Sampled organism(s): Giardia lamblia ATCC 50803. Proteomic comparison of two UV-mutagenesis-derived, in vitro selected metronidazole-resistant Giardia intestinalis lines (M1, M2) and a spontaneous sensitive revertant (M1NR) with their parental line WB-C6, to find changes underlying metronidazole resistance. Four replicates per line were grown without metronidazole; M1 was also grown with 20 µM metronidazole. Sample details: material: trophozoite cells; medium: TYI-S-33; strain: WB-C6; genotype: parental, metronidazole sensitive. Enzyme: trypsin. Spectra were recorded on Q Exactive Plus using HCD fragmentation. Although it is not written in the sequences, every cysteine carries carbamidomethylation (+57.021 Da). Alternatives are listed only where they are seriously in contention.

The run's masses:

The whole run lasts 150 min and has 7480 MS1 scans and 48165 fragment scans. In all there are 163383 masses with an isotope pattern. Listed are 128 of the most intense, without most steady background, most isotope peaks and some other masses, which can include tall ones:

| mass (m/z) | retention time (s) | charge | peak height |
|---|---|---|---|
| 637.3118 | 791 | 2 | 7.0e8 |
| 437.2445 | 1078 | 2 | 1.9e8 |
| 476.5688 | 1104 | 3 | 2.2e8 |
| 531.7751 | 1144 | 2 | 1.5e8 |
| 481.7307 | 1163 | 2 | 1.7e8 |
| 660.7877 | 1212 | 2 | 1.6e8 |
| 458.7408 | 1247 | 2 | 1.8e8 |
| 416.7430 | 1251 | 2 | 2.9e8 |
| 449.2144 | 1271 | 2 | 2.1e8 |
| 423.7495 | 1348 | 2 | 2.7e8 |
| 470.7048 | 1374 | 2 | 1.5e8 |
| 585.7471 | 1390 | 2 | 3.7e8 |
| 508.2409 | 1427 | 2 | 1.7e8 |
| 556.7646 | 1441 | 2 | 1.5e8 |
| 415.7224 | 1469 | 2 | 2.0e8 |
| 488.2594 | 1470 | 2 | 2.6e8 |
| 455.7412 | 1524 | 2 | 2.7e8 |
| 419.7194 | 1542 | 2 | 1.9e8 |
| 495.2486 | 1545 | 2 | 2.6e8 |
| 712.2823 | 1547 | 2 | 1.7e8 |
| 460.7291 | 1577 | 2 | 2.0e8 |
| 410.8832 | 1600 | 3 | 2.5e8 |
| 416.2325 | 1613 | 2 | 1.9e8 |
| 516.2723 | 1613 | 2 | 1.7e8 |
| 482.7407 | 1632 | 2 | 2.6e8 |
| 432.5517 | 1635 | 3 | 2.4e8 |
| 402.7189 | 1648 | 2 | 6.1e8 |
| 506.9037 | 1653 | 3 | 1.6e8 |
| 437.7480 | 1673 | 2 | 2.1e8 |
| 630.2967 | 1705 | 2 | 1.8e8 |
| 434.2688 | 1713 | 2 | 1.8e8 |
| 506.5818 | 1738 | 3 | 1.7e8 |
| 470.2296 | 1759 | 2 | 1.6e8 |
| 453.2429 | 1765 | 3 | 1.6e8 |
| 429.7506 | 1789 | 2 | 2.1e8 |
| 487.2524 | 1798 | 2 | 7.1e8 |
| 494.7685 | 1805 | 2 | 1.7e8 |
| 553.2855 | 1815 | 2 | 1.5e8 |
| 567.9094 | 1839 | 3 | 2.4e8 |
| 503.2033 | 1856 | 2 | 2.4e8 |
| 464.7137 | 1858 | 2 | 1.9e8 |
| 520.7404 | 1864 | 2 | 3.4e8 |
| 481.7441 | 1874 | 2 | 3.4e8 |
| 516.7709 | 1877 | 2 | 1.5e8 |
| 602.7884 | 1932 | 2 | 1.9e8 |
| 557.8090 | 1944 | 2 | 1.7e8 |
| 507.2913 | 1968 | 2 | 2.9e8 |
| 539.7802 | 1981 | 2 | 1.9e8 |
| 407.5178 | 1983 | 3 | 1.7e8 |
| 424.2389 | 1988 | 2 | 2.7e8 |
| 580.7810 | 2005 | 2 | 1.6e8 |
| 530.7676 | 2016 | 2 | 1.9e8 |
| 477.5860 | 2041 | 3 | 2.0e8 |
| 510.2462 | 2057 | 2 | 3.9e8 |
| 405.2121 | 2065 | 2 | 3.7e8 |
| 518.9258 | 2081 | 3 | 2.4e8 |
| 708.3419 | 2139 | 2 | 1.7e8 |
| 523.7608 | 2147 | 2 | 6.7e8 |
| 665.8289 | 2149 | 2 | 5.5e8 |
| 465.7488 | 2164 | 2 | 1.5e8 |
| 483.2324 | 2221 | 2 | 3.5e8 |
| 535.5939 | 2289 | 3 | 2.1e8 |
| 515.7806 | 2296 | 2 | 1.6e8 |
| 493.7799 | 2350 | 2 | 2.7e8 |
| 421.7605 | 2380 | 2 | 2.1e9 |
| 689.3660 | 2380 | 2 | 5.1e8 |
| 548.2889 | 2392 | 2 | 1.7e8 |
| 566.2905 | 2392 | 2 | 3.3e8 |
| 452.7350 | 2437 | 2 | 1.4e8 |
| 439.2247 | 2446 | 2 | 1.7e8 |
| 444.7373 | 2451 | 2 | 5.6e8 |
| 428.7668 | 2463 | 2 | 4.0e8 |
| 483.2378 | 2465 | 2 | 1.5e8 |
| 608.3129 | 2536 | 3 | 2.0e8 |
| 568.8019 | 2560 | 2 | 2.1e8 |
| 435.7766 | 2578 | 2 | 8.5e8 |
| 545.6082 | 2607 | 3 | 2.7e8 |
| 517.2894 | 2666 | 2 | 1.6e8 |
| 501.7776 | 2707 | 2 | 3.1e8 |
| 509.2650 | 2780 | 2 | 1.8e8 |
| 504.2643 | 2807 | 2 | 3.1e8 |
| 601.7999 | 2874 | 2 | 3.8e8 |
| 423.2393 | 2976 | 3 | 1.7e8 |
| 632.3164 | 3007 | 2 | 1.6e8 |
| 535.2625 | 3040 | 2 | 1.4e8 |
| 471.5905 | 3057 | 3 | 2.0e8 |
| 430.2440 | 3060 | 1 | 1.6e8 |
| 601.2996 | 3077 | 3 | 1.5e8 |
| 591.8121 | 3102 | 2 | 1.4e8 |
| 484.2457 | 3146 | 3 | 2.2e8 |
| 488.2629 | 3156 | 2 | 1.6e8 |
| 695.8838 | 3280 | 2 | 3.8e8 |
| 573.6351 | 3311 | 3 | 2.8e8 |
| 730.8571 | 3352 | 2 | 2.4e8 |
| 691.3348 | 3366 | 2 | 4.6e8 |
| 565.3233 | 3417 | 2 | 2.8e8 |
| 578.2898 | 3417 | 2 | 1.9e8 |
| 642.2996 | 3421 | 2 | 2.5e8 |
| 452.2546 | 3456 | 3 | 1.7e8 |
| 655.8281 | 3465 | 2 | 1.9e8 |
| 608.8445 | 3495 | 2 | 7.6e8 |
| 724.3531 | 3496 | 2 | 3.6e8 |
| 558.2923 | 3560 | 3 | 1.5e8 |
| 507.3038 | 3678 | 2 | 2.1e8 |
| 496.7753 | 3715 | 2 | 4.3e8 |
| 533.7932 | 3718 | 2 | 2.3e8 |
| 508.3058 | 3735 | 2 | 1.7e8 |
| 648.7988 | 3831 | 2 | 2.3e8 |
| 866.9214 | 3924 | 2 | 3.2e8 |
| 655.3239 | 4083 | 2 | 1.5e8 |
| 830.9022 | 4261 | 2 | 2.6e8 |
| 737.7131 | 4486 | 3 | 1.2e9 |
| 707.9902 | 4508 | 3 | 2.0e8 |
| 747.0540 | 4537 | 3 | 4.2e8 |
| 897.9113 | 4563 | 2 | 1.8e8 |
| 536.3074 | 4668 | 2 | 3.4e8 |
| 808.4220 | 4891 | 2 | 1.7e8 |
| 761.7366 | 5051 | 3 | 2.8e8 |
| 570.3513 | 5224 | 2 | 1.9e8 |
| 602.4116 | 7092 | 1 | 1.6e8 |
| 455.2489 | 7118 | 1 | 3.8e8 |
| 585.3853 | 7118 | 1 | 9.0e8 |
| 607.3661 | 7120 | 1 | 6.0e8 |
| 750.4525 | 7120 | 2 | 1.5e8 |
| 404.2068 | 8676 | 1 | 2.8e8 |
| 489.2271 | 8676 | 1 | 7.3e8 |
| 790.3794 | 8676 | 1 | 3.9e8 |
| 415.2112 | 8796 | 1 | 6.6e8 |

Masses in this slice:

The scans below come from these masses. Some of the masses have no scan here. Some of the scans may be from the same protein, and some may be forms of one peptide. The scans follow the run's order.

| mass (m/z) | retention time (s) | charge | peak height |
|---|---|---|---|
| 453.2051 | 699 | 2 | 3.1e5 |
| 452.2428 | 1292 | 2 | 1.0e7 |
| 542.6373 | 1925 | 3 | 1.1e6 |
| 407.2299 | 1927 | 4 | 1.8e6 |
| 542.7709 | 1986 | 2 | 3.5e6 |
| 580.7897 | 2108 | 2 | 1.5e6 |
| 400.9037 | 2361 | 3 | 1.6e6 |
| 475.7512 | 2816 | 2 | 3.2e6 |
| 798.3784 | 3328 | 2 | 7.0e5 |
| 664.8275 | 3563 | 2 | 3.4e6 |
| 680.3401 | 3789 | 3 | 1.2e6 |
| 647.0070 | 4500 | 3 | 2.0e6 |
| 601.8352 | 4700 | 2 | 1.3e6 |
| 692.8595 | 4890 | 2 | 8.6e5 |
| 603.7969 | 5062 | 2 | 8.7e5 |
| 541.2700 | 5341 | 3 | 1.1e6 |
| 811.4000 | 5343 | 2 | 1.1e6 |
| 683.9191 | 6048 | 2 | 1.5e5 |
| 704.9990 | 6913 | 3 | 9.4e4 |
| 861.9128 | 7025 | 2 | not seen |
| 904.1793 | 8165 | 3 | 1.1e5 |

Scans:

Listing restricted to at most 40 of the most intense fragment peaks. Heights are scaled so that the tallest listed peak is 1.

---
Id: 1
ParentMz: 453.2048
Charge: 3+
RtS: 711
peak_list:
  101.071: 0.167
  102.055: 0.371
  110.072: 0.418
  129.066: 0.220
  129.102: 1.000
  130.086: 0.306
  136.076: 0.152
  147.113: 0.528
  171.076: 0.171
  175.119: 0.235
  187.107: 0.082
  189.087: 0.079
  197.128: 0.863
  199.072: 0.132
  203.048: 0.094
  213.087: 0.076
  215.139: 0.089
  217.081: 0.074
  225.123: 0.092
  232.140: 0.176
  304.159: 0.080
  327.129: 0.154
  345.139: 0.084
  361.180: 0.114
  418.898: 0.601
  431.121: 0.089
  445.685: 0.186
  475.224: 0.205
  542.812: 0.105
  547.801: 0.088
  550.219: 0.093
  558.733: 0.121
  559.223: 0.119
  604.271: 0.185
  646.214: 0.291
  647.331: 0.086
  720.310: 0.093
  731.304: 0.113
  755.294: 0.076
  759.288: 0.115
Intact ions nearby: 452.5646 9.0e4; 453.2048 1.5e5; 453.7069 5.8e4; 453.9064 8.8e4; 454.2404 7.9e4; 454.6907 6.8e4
Possible peptides: no peptide assigned

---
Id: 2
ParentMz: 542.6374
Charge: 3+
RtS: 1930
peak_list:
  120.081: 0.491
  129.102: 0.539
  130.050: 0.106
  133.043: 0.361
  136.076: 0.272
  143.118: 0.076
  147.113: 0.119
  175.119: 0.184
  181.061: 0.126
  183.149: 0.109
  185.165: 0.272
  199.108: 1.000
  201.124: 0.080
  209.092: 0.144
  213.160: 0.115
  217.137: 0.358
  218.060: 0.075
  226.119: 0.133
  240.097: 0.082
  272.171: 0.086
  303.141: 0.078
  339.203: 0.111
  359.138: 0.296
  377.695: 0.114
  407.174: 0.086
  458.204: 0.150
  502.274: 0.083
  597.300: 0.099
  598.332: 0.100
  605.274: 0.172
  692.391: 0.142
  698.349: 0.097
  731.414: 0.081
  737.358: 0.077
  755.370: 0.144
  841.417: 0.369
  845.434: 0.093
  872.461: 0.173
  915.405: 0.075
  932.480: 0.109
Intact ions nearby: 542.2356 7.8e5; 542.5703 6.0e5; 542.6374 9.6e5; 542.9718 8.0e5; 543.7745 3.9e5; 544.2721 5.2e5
Possible peptides: {"NKPIQISNAEDLKR": "90%"}
From: TAP42-like family protein (GL50803_009058, A8BNC8)
Peak assignments: 175.119: y1; 731.414: y6; 845.434: y7; 932.480: y8; 692.391: y12(2+); 226.119: b2-17; 339.203: b6-17(2+); 597.300: b11-17(2+)

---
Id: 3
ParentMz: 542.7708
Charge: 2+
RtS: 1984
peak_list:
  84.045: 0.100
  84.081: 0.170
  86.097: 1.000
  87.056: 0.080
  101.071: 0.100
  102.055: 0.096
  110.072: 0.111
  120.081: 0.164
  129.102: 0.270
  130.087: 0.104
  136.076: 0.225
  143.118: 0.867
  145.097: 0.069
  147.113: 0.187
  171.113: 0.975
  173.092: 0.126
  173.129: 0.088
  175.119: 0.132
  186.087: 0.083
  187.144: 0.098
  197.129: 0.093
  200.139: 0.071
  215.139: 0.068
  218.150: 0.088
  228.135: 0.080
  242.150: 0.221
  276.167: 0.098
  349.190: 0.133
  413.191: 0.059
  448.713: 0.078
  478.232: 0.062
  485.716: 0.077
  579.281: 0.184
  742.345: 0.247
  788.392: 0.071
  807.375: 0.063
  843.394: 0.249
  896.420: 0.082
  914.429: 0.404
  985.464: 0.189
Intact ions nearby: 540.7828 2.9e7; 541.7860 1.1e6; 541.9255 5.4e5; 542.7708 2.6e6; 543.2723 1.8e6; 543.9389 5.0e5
Possible peptides: {"VAATYTEMAK": "99%"}
From: Ankyrin repeat protein 2 (GL50803_0092983, A8B4P0)
Peak assignments: 147.113: y1; 218.150: y2; 349.190: y3; 478.232: y4; 579.281: y5; 742.345: y6; 843.394: y7; 914.429: y8; 985.464: y9; 171.113: b2; 242.150: b3; 129.102: y1-18; 130.087: y1-17; 200.139: y2-18; 413.191: y7-18(2+); 896.420: y8-18; 448.713: y8-18(2+); 143.118: a2; 145.097: int AT-28; 173.092: int AT; 84.045: imm E-18; 84.081: imm K-17; 102.055: imm E; 136.076: imm Y

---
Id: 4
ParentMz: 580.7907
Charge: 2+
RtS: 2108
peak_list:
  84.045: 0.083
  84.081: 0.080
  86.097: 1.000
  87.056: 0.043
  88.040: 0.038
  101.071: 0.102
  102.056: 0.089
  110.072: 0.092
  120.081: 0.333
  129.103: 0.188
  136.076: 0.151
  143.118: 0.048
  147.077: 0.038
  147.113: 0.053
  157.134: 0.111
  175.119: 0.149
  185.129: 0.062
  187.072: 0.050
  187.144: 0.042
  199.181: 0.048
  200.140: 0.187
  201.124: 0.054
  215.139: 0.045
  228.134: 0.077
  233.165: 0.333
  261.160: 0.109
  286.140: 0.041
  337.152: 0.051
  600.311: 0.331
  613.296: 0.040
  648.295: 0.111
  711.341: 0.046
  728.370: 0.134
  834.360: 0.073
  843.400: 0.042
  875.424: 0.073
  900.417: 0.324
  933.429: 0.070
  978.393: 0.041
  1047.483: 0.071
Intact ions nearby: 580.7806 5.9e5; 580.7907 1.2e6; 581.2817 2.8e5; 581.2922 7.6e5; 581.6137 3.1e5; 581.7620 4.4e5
Possible peptides: {"IFGDQPEQAR": "99%"}
From: Uncharacterized protein (GL50803_0016067, A8BHC4)
Peak assignments: 175.119: y1; 600.311: y5; 728.370: y6; 843.400: y7; 900.417: y8; 1047.483: y9; 261.160: b2; 711.341: y6-17; 233.165: a2; 84.045: imm E-18; 86.097: imm L/I; 88.040: imm D; 101.071: imm Q; 102.056: imm E; 120.081: imm F

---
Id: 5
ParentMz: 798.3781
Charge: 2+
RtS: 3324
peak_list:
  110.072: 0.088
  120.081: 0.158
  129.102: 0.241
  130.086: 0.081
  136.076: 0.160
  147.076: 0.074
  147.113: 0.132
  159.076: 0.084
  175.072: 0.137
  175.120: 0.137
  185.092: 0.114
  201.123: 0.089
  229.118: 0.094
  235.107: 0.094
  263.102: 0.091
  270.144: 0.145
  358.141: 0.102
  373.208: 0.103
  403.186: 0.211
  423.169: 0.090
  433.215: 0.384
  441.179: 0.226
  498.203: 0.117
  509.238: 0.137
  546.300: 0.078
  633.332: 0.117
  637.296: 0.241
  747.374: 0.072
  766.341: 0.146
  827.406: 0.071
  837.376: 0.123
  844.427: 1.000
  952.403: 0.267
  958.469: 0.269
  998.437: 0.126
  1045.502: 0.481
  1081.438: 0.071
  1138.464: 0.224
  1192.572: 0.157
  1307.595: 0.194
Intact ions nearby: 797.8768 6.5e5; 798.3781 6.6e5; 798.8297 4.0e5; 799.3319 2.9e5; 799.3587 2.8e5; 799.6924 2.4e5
Possible peptides: {"SSIDFSNPNSIGSNR with an M+1 precursor": "99%"}
From: Sec24-like 1 (GL50803_0017164, A8BC70)
Peak assignments: 175.120: y1; 433.215: y4; 546.300: y5; 633.332: y6; 747.374: y7; 844.427: y8; 958.469: y9; 1045.502: y10; 1192.572: y11; 1307.595: y12; 175.072: b2; 403.186: b4; 827.406: y8-17; 270.144: b3-18; 147.076: a2; 201.123: int SI; 229.118: int ID; 235.107: int FS; 263.102: int DF; 120.081: imm F

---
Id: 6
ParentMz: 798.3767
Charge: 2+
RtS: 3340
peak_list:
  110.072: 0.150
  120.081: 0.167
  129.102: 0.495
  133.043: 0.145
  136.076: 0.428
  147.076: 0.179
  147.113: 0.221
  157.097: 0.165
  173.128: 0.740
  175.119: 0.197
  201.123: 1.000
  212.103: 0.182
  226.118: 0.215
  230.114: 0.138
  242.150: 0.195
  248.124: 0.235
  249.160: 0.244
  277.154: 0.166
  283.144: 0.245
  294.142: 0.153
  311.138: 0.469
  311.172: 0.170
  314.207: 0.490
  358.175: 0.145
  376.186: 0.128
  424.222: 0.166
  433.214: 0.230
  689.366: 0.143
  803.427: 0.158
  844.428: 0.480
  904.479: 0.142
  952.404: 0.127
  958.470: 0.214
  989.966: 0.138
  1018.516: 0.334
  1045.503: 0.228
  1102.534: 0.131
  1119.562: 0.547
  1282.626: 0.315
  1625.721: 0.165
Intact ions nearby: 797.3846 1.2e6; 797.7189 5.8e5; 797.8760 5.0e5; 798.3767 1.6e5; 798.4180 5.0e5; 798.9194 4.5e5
Possible peptides: {"SSIDFSNPNSIGSNR with an M+1 precursor": "85%", "other": "15%"}
From: Sec24-like 1 (GL50803_0017164, A8BC70)
Peak assignments: 175.119: y1; 433.214: y4; 844.428: y8; 958.470: y9; 1045.503: y10; 147.076: a2; 120.081: imm F

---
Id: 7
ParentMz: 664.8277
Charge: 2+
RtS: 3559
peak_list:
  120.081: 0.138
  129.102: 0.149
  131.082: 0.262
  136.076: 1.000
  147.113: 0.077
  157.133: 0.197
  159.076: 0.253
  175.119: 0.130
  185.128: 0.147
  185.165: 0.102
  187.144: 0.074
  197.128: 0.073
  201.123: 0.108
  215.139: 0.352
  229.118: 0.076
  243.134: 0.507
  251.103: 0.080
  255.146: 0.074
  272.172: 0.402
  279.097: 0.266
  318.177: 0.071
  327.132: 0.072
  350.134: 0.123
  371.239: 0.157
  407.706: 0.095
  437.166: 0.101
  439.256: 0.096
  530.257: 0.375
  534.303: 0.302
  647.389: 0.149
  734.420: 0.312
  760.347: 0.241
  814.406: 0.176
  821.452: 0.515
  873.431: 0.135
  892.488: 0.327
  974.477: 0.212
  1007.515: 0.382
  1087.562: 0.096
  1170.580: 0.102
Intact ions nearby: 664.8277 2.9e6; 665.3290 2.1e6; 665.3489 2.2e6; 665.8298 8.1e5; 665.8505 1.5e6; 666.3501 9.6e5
Possible peptides: {"SAYDASSIYVPR": "99%"}
From: Phosphatase (GL50803_004357, A8BPG1)
Peak assignments: 175.119: y1; 272.172: y2; 371.239: y3; 534.303: y4; 647.389: y5; 734.420: y6; 821.452: y7; 892.488: y8; 1007.515: y9; 1170.580: y10; 159.076: b2; 437.166: b4; 255.146: y2-17; 131.082: a2; 197.128: int VP; 201.123: int SI; 251.103: int YD-28; 279.097: int YD; 350.134: int AYD; 136.076: imm Y

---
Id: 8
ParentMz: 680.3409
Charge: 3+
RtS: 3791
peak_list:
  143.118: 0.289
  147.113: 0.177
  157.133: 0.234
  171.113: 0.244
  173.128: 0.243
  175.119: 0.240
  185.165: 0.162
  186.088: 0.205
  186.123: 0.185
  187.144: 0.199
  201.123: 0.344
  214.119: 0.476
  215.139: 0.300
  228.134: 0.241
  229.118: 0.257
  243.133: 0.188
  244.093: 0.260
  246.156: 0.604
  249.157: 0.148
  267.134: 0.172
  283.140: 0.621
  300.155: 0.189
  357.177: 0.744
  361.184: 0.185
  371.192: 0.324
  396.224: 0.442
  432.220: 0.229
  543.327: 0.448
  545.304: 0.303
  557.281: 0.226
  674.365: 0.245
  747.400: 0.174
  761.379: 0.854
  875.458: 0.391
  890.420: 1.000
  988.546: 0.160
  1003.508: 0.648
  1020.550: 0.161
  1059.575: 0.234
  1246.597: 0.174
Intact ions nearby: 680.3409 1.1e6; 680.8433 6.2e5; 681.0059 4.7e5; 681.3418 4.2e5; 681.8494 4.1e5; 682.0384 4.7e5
Possible peptides: {"TLYIQM(ox)SFLYTDEAGLR with an M+2 precursor": "55%", "other": "45%"}
From: Sec24-like 1 (GL50803_0017164, A8BC70), if the peptide is right
Peak assignments: 175.119: y1; 545.304: y5; 761.379: y7; 215.139: b2; 187.144: a2

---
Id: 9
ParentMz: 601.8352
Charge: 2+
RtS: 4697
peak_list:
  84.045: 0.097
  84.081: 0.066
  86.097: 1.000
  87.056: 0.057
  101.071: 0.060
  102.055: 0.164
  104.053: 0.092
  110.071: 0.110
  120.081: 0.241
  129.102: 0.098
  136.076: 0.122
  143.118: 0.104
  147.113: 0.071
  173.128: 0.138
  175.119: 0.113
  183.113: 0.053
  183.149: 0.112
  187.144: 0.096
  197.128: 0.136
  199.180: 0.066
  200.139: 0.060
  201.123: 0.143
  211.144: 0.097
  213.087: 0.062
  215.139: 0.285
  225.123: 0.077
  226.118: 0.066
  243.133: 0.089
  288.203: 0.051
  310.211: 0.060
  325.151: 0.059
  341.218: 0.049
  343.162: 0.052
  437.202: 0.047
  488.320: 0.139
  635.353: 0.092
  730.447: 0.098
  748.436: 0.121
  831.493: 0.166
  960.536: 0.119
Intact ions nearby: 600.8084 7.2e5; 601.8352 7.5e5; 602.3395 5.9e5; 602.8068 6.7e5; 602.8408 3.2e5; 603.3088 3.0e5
Possible peptides: {"ELETELSLLR": "99%"}
From: Metal-dependent phosphoesterase (GL50803_008929, A8BB70)
Peak assignments: 175.119: y1; 288.203: y2; 488.320: y4; 730.447: y6; 831.493: y7; 960.536: y8; 243.133: b2; 225.123: b2-18; 102.055: a1; 215.139: a2; 173.128: int LS-28; 183.113: int LS-18; 201.123: int LS; 84.045: imm E-18; 86.097: imm L/I

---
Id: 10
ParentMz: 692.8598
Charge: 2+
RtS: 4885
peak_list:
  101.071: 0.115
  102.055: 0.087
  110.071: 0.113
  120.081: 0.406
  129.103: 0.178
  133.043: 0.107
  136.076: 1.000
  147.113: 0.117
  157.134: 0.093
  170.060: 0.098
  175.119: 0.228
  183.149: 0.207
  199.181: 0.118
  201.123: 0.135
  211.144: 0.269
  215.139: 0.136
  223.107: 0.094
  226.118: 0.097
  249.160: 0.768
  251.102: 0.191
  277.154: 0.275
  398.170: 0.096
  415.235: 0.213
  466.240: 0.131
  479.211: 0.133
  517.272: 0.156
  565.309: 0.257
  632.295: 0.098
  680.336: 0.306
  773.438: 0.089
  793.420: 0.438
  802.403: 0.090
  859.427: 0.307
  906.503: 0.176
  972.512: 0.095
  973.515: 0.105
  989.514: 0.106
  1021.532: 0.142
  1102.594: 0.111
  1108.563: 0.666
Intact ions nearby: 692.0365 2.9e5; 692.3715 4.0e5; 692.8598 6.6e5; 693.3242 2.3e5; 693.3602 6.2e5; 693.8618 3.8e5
Possible peptides: {"LYSDILDVYQR": "99%"}
From: Sec24-like 1 (GL50803_0017164, A8BC70)
Peak assignments: 175.119: y1; 466.240: y3; 565.309: y4; 680.336: y5; 793.420: y6; 906.503: y7; 1021.532: y8; 1108.563: y9; 277.154: b2; 479.211: b4; 802.403: b7-18; 249.160: a2; 223.107: int YS-28; 251.102: int YS; 101.071: imm Q; 136.076: imm Y

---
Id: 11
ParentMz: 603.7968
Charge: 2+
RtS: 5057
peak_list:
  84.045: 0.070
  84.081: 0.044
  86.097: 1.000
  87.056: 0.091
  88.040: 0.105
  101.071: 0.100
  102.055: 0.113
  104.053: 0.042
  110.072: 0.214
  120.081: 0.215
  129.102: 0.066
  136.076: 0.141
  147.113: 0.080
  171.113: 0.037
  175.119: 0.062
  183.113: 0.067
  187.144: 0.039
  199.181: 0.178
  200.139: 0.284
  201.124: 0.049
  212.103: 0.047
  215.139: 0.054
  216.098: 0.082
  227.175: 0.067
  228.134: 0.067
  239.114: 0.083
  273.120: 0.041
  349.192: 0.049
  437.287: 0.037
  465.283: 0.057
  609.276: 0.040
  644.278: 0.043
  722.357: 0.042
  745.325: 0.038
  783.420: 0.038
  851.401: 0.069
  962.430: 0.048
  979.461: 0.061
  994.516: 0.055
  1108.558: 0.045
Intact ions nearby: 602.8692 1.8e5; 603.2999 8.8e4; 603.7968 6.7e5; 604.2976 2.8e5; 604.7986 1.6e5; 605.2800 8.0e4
Possible peptides: {"NLQELMEAMK": "99%"}
From: Uncharacterized protein (GL50803_0016067, A8BHC4)
Peak assignments: 147.113: y1; 349.192: y3; 609.276: y5; 722.357: y6; 851.401: y7; 979.461: y8; 228.134: b2; 129.102: y1-18; 962.430: y8-17; 87.056: a1; 200.139: a2; 84.045: imm E-18; 84.081: imm K-17; 86.097: imm L/I; 101.071: imm Q; 102.055: imm E; 104.053: imm M

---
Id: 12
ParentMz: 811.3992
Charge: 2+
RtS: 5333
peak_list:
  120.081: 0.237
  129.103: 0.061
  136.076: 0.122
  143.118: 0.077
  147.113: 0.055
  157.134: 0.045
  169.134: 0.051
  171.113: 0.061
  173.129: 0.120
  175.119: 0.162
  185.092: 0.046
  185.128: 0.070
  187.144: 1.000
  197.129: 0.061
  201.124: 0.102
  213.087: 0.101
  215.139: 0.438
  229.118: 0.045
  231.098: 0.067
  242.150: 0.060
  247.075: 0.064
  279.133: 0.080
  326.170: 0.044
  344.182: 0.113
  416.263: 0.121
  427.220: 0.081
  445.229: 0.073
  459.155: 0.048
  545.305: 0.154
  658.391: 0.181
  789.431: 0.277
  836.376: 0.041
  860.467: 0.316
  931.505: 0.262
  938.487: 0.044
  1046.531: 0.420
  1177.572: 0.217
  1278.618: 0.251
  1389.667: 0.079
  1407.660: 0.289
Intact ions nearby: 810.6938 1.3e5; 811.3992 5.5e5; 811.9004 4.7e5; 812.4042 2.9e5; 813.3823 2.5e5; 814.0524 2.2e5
Possible peptides: {"TIETMDAAMLEQLR": "99%"}
From: Ankyrin repeat protein 2 (GL50803_0092983, A8B4P0)
Peak assignments: 175.119: y1; 416.263: y3; 545.305: y4; 658.391: y5; 789.431: y6; 860.467: y7; 931.505: y8; 1046.531: y9; 1177.572: y10; 1278.618: y11; 1407.660: y12; 215.139: b2; 344.182: b3; 445.229: b4; 197.129: b2-18; 326.170: b3-18; 427.220: b4-18; 187.144: a2; 213.087: int ET-18; 231.098: int ET; 242.150: int QL; 247.075: int MD

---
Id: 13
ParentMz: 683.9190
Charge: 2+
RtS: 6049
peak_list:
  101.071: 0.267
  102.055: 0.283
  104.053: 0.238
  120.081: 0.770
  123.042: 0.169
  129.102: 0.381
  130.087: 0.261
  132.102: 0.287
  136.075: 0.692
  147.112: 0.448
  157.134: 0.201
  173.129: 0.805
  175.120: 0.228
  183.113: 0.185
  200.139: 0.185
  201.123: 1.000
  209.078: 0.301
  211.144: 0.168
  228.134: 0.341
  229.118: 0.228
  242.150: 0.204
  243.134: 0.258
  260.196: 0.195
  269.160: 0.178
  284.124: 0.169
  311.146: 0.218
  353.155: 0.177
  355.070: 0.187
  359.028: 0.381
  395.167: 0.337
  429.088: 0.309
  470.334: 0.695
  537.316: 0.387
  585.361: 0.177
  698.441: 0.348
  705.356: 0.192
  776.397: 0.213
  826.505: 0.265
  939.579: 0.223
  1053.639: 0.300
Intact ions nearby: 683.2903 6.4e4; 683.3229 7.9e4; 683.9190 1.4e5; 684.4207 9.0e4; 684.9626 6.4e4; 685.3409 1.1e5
Possible peptides: {"SLLNLQLDPLLK": "99%"}
From: Sec24-like 1 (GL50803_0017164, A8BC70)
Peak assignments: 147.112: y1; 260.196: y2; 470.334: y4; 585.361: y5; 698.441: y6; 826.505: y7; 939.579: y8; 1053.639: y9; 201.123: b2; 129.102: y1-18; 130.087: y1-17; 183.113: b2-18; 173.129: a2; 101.071: imm Q

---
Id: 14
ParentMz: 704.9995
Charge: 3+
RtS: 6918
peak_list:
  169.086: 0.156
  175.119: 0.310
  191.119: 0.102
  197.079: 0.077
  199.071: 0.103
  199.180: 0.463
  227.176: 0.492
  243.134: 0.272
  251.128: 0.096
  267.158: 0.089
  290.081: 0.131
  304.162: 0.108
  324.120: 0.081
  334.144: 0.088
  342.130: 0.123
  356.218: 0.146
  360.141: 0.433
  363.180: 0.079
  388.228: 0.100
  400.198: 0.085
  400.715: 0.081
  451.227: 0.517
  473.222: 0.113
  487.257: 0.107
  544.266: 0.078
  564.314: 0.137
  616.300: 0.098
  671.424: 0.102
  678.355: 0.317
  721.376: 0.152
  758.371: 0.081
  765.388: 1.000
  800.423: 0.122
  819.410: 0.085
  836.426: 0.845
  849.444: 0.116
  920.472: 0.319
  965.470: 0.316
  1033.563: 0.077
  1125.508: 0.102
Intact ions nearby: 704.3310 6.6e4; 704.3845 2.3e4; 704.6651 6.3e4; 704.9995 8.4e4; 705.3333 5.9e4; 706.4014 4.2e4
Possible peptides: {"ILEMLEAADCEASNLFER with an M+2 precursor": "99%"}
From: Uncharacterized protein (GL50803_0016067, A8BHC4)
Peak assignments: 175.119: y1; 304.162: y2; 451.227: y3; 564.314: y4; 678.355: y5; 765.388: y6; 836.426: y7; 965.470: y8; 1125.508: y9; 227.176: b2; 356.218: b3; 487.257: b4; 800.423: b7; 199.180: a2; 243.134: int LE; 290.081: int CE

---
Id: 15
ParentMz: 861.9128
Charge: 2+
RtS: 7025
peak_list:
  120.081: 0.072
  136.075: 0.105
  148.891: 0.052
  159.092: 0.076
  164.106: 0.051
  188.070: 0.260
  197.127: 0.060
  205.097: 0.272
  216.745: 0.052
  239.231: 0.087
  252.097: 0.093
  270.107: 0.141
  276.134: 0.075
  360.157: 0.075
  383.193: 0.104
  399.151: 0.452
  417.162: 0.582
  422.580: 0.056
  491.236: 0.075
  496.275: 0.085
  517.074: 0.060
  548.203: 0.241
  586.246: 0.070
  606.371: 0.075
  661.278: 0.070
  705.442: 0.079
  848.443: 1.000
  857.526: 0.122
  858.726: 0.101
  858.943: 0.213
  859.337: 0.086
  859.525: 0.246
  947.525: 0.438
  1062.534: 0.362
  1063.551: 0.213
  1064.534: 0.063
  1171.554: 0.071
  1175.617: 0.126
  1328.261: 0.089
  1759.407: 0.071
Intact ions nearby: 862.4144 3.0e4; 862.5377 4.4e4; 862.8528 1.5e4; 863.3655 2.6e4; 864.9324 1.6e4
Possible peptides: {"(ac)-ASSEMLDVPLFMANR": "90%"}
From: Phosphatase (GL50803_004357, A8BPG1)
Peak assignments: 491.236: y4; 848.443: y7; 947.525: y8; 1062.534: y9; 1175.617: y10; 417.162: b4; 548.203: b5; 661.278: b6; 270.107: b3-18; 399.151: b4-18; 197.127: int VP; 360.157: int MLD; 120.081: imm F

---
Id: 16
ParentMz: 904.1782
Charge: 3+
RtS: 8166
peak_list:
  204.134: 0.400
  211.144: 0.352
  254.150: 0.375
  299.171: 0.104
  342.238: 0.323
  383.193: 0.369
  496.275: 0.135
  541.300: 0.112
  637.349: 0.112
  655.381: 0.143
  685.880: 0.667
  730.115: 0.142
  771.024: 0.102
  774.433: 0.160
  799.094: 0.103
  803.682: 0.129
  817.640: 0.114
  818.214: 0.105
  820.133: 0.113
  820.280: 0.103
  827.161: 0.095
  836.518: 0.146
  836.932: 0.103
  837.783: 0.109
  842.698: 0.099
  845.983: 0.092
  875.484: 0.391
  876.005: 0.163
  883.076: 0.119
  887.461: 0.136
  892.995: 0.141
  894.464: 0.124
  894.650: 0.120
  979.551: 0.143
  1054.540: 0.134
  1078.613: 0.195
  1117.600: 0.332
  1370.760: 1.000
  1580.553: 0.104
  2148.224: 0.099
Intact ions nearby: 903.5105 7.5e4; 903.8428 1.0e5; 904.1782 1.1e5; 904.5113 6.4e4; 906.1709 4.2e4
Possible peptides: {"LEALNLPDLVFLPGVEITTENLLGK with an M+2 precursor": "90%"}
From: Metal-dependent phosphoesterase (GL50803_008929, A8BB70)
Peak assignments: 204.134: y2; 774.433: y7; 875.484: y8; 1117.600: y10; 637.349: y12(2+); 1370.760: y13; 685.880: y13(2+); 541.300: b5; 979.551: b9; 1078.613: b10; 655.381: y6-18; 211.144: int LP; 254.150: int PGV; 299.171: int ALN; 383.193: int PGVE; 496.275: int PGVEI

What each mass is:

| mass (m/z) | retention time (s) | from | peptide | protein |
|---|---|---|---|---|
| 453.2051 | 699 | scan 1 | no label | - |
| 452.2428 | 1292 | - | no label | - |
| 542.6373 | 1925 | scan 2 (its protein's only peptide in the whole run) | NKPIQISNAEDLKR | TAP42-like family protein (A8BNC8) (rests on one peptide) |
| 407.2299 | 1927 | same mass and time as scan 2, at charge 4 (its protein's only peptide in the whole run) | NKPIQISNAEDLKR | TAP42-like family protein (A8BNC8) (rests on one peptide) |
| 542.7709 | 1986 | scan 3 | VAATYTEMAK | Ankyrin repeat protein 2 (A8B4P0) |
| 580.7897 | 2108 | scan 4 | IFGDQPEQAR | Uncharacterized protein (A8BHC4) |
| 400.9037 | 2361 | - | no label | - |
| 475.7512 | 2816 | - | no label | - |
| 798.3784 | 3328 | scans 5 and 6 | SSIDFSNPNSIGSNR with an M+1 precursor | Sec24-like 1 (A8BC70) |
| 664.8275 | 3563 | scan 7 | SAYDASSIYVPR | Phosphatase (A8BPG1) |
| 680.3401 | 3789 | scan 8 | TLYIQM(ox)SFLYTDEAGLR with an M+2 precursor (uncertain) | Sec24-like 1 (A8BC70), if the peptide is right |
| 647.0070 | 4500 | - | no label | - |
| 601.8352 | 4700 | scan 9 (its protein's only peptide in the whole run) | ELETELSLLR | Metal-dependent phosphoesterase (A8BB70) (rests on one peptide) |
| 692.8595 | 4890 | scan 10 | LYSDILDVYQR | Sec24-like 1 (A8BC70) |
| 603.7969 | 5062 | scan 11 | NLQELMEAMK | Uncharacterized protein (A8BHC4) |
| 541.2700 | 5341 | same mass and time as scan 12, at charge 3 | TIETMDAAMLEQLR | Ankyrin repeat protein 2 (A8B4P0) |
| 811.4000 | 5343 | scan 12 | TIETMDAAMLEQLR | Ankyrin repeat protein 2 (A8B4P0) |
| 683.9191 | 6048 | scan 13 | SLLNLQLDPLLK | Sec24-like 1 (A8BC70) |
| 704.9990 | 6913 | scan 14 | ILEMLEAADCEASNLFER with an M+2 precursor | Uncharacterized protein (A8BHC4) |
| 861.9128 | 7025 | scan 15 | (ac)-ASSEMLDVPLFMANR | Phosphatase (A8BPG1) |
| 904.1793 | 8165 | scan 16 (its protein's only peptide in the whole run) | LEALNLPDLVFLPGVEITTENLLGK with an M+2 precursor | Metal-dependent phosphoesterase (A8BB70) (rests on one peptide) |

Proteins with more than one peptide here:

- Scans 3 and 12: 2 peptides of Ankyrin repeat protein 2 (GL50803_0092983, A8B4P0). These scans cover residues 133-146 and 149-158 of its 272 residues.
- Scans 4, 11 and 14: 3 peptides of Uncharacterized protein (GL50803_0016067, A8BHC4). These scans cover residues 11-20 and 151-178 of its 321 residues.
- Scans 5, 6, 10 and 13: 3 peptides of Sec24-like 1 (GL50803_0017164, A8BC70). These scans cover residues 237-251, 557-567 and 748-759 of its 971 residues. Scan 8 may belong here too.
- Scans 7 and 15: 2 peptides of Phosphatase (GL50803_004357, A8BPG1). These scans cover residues 2-16 and 335-346 of its 661 residues.
- Scans 9 and 16: 2 peptides of Metal-dependent phosphoesterase (GL50803_008929, A8BB70). These scans cover residues 47-71 and 111-120 of its 320 residues.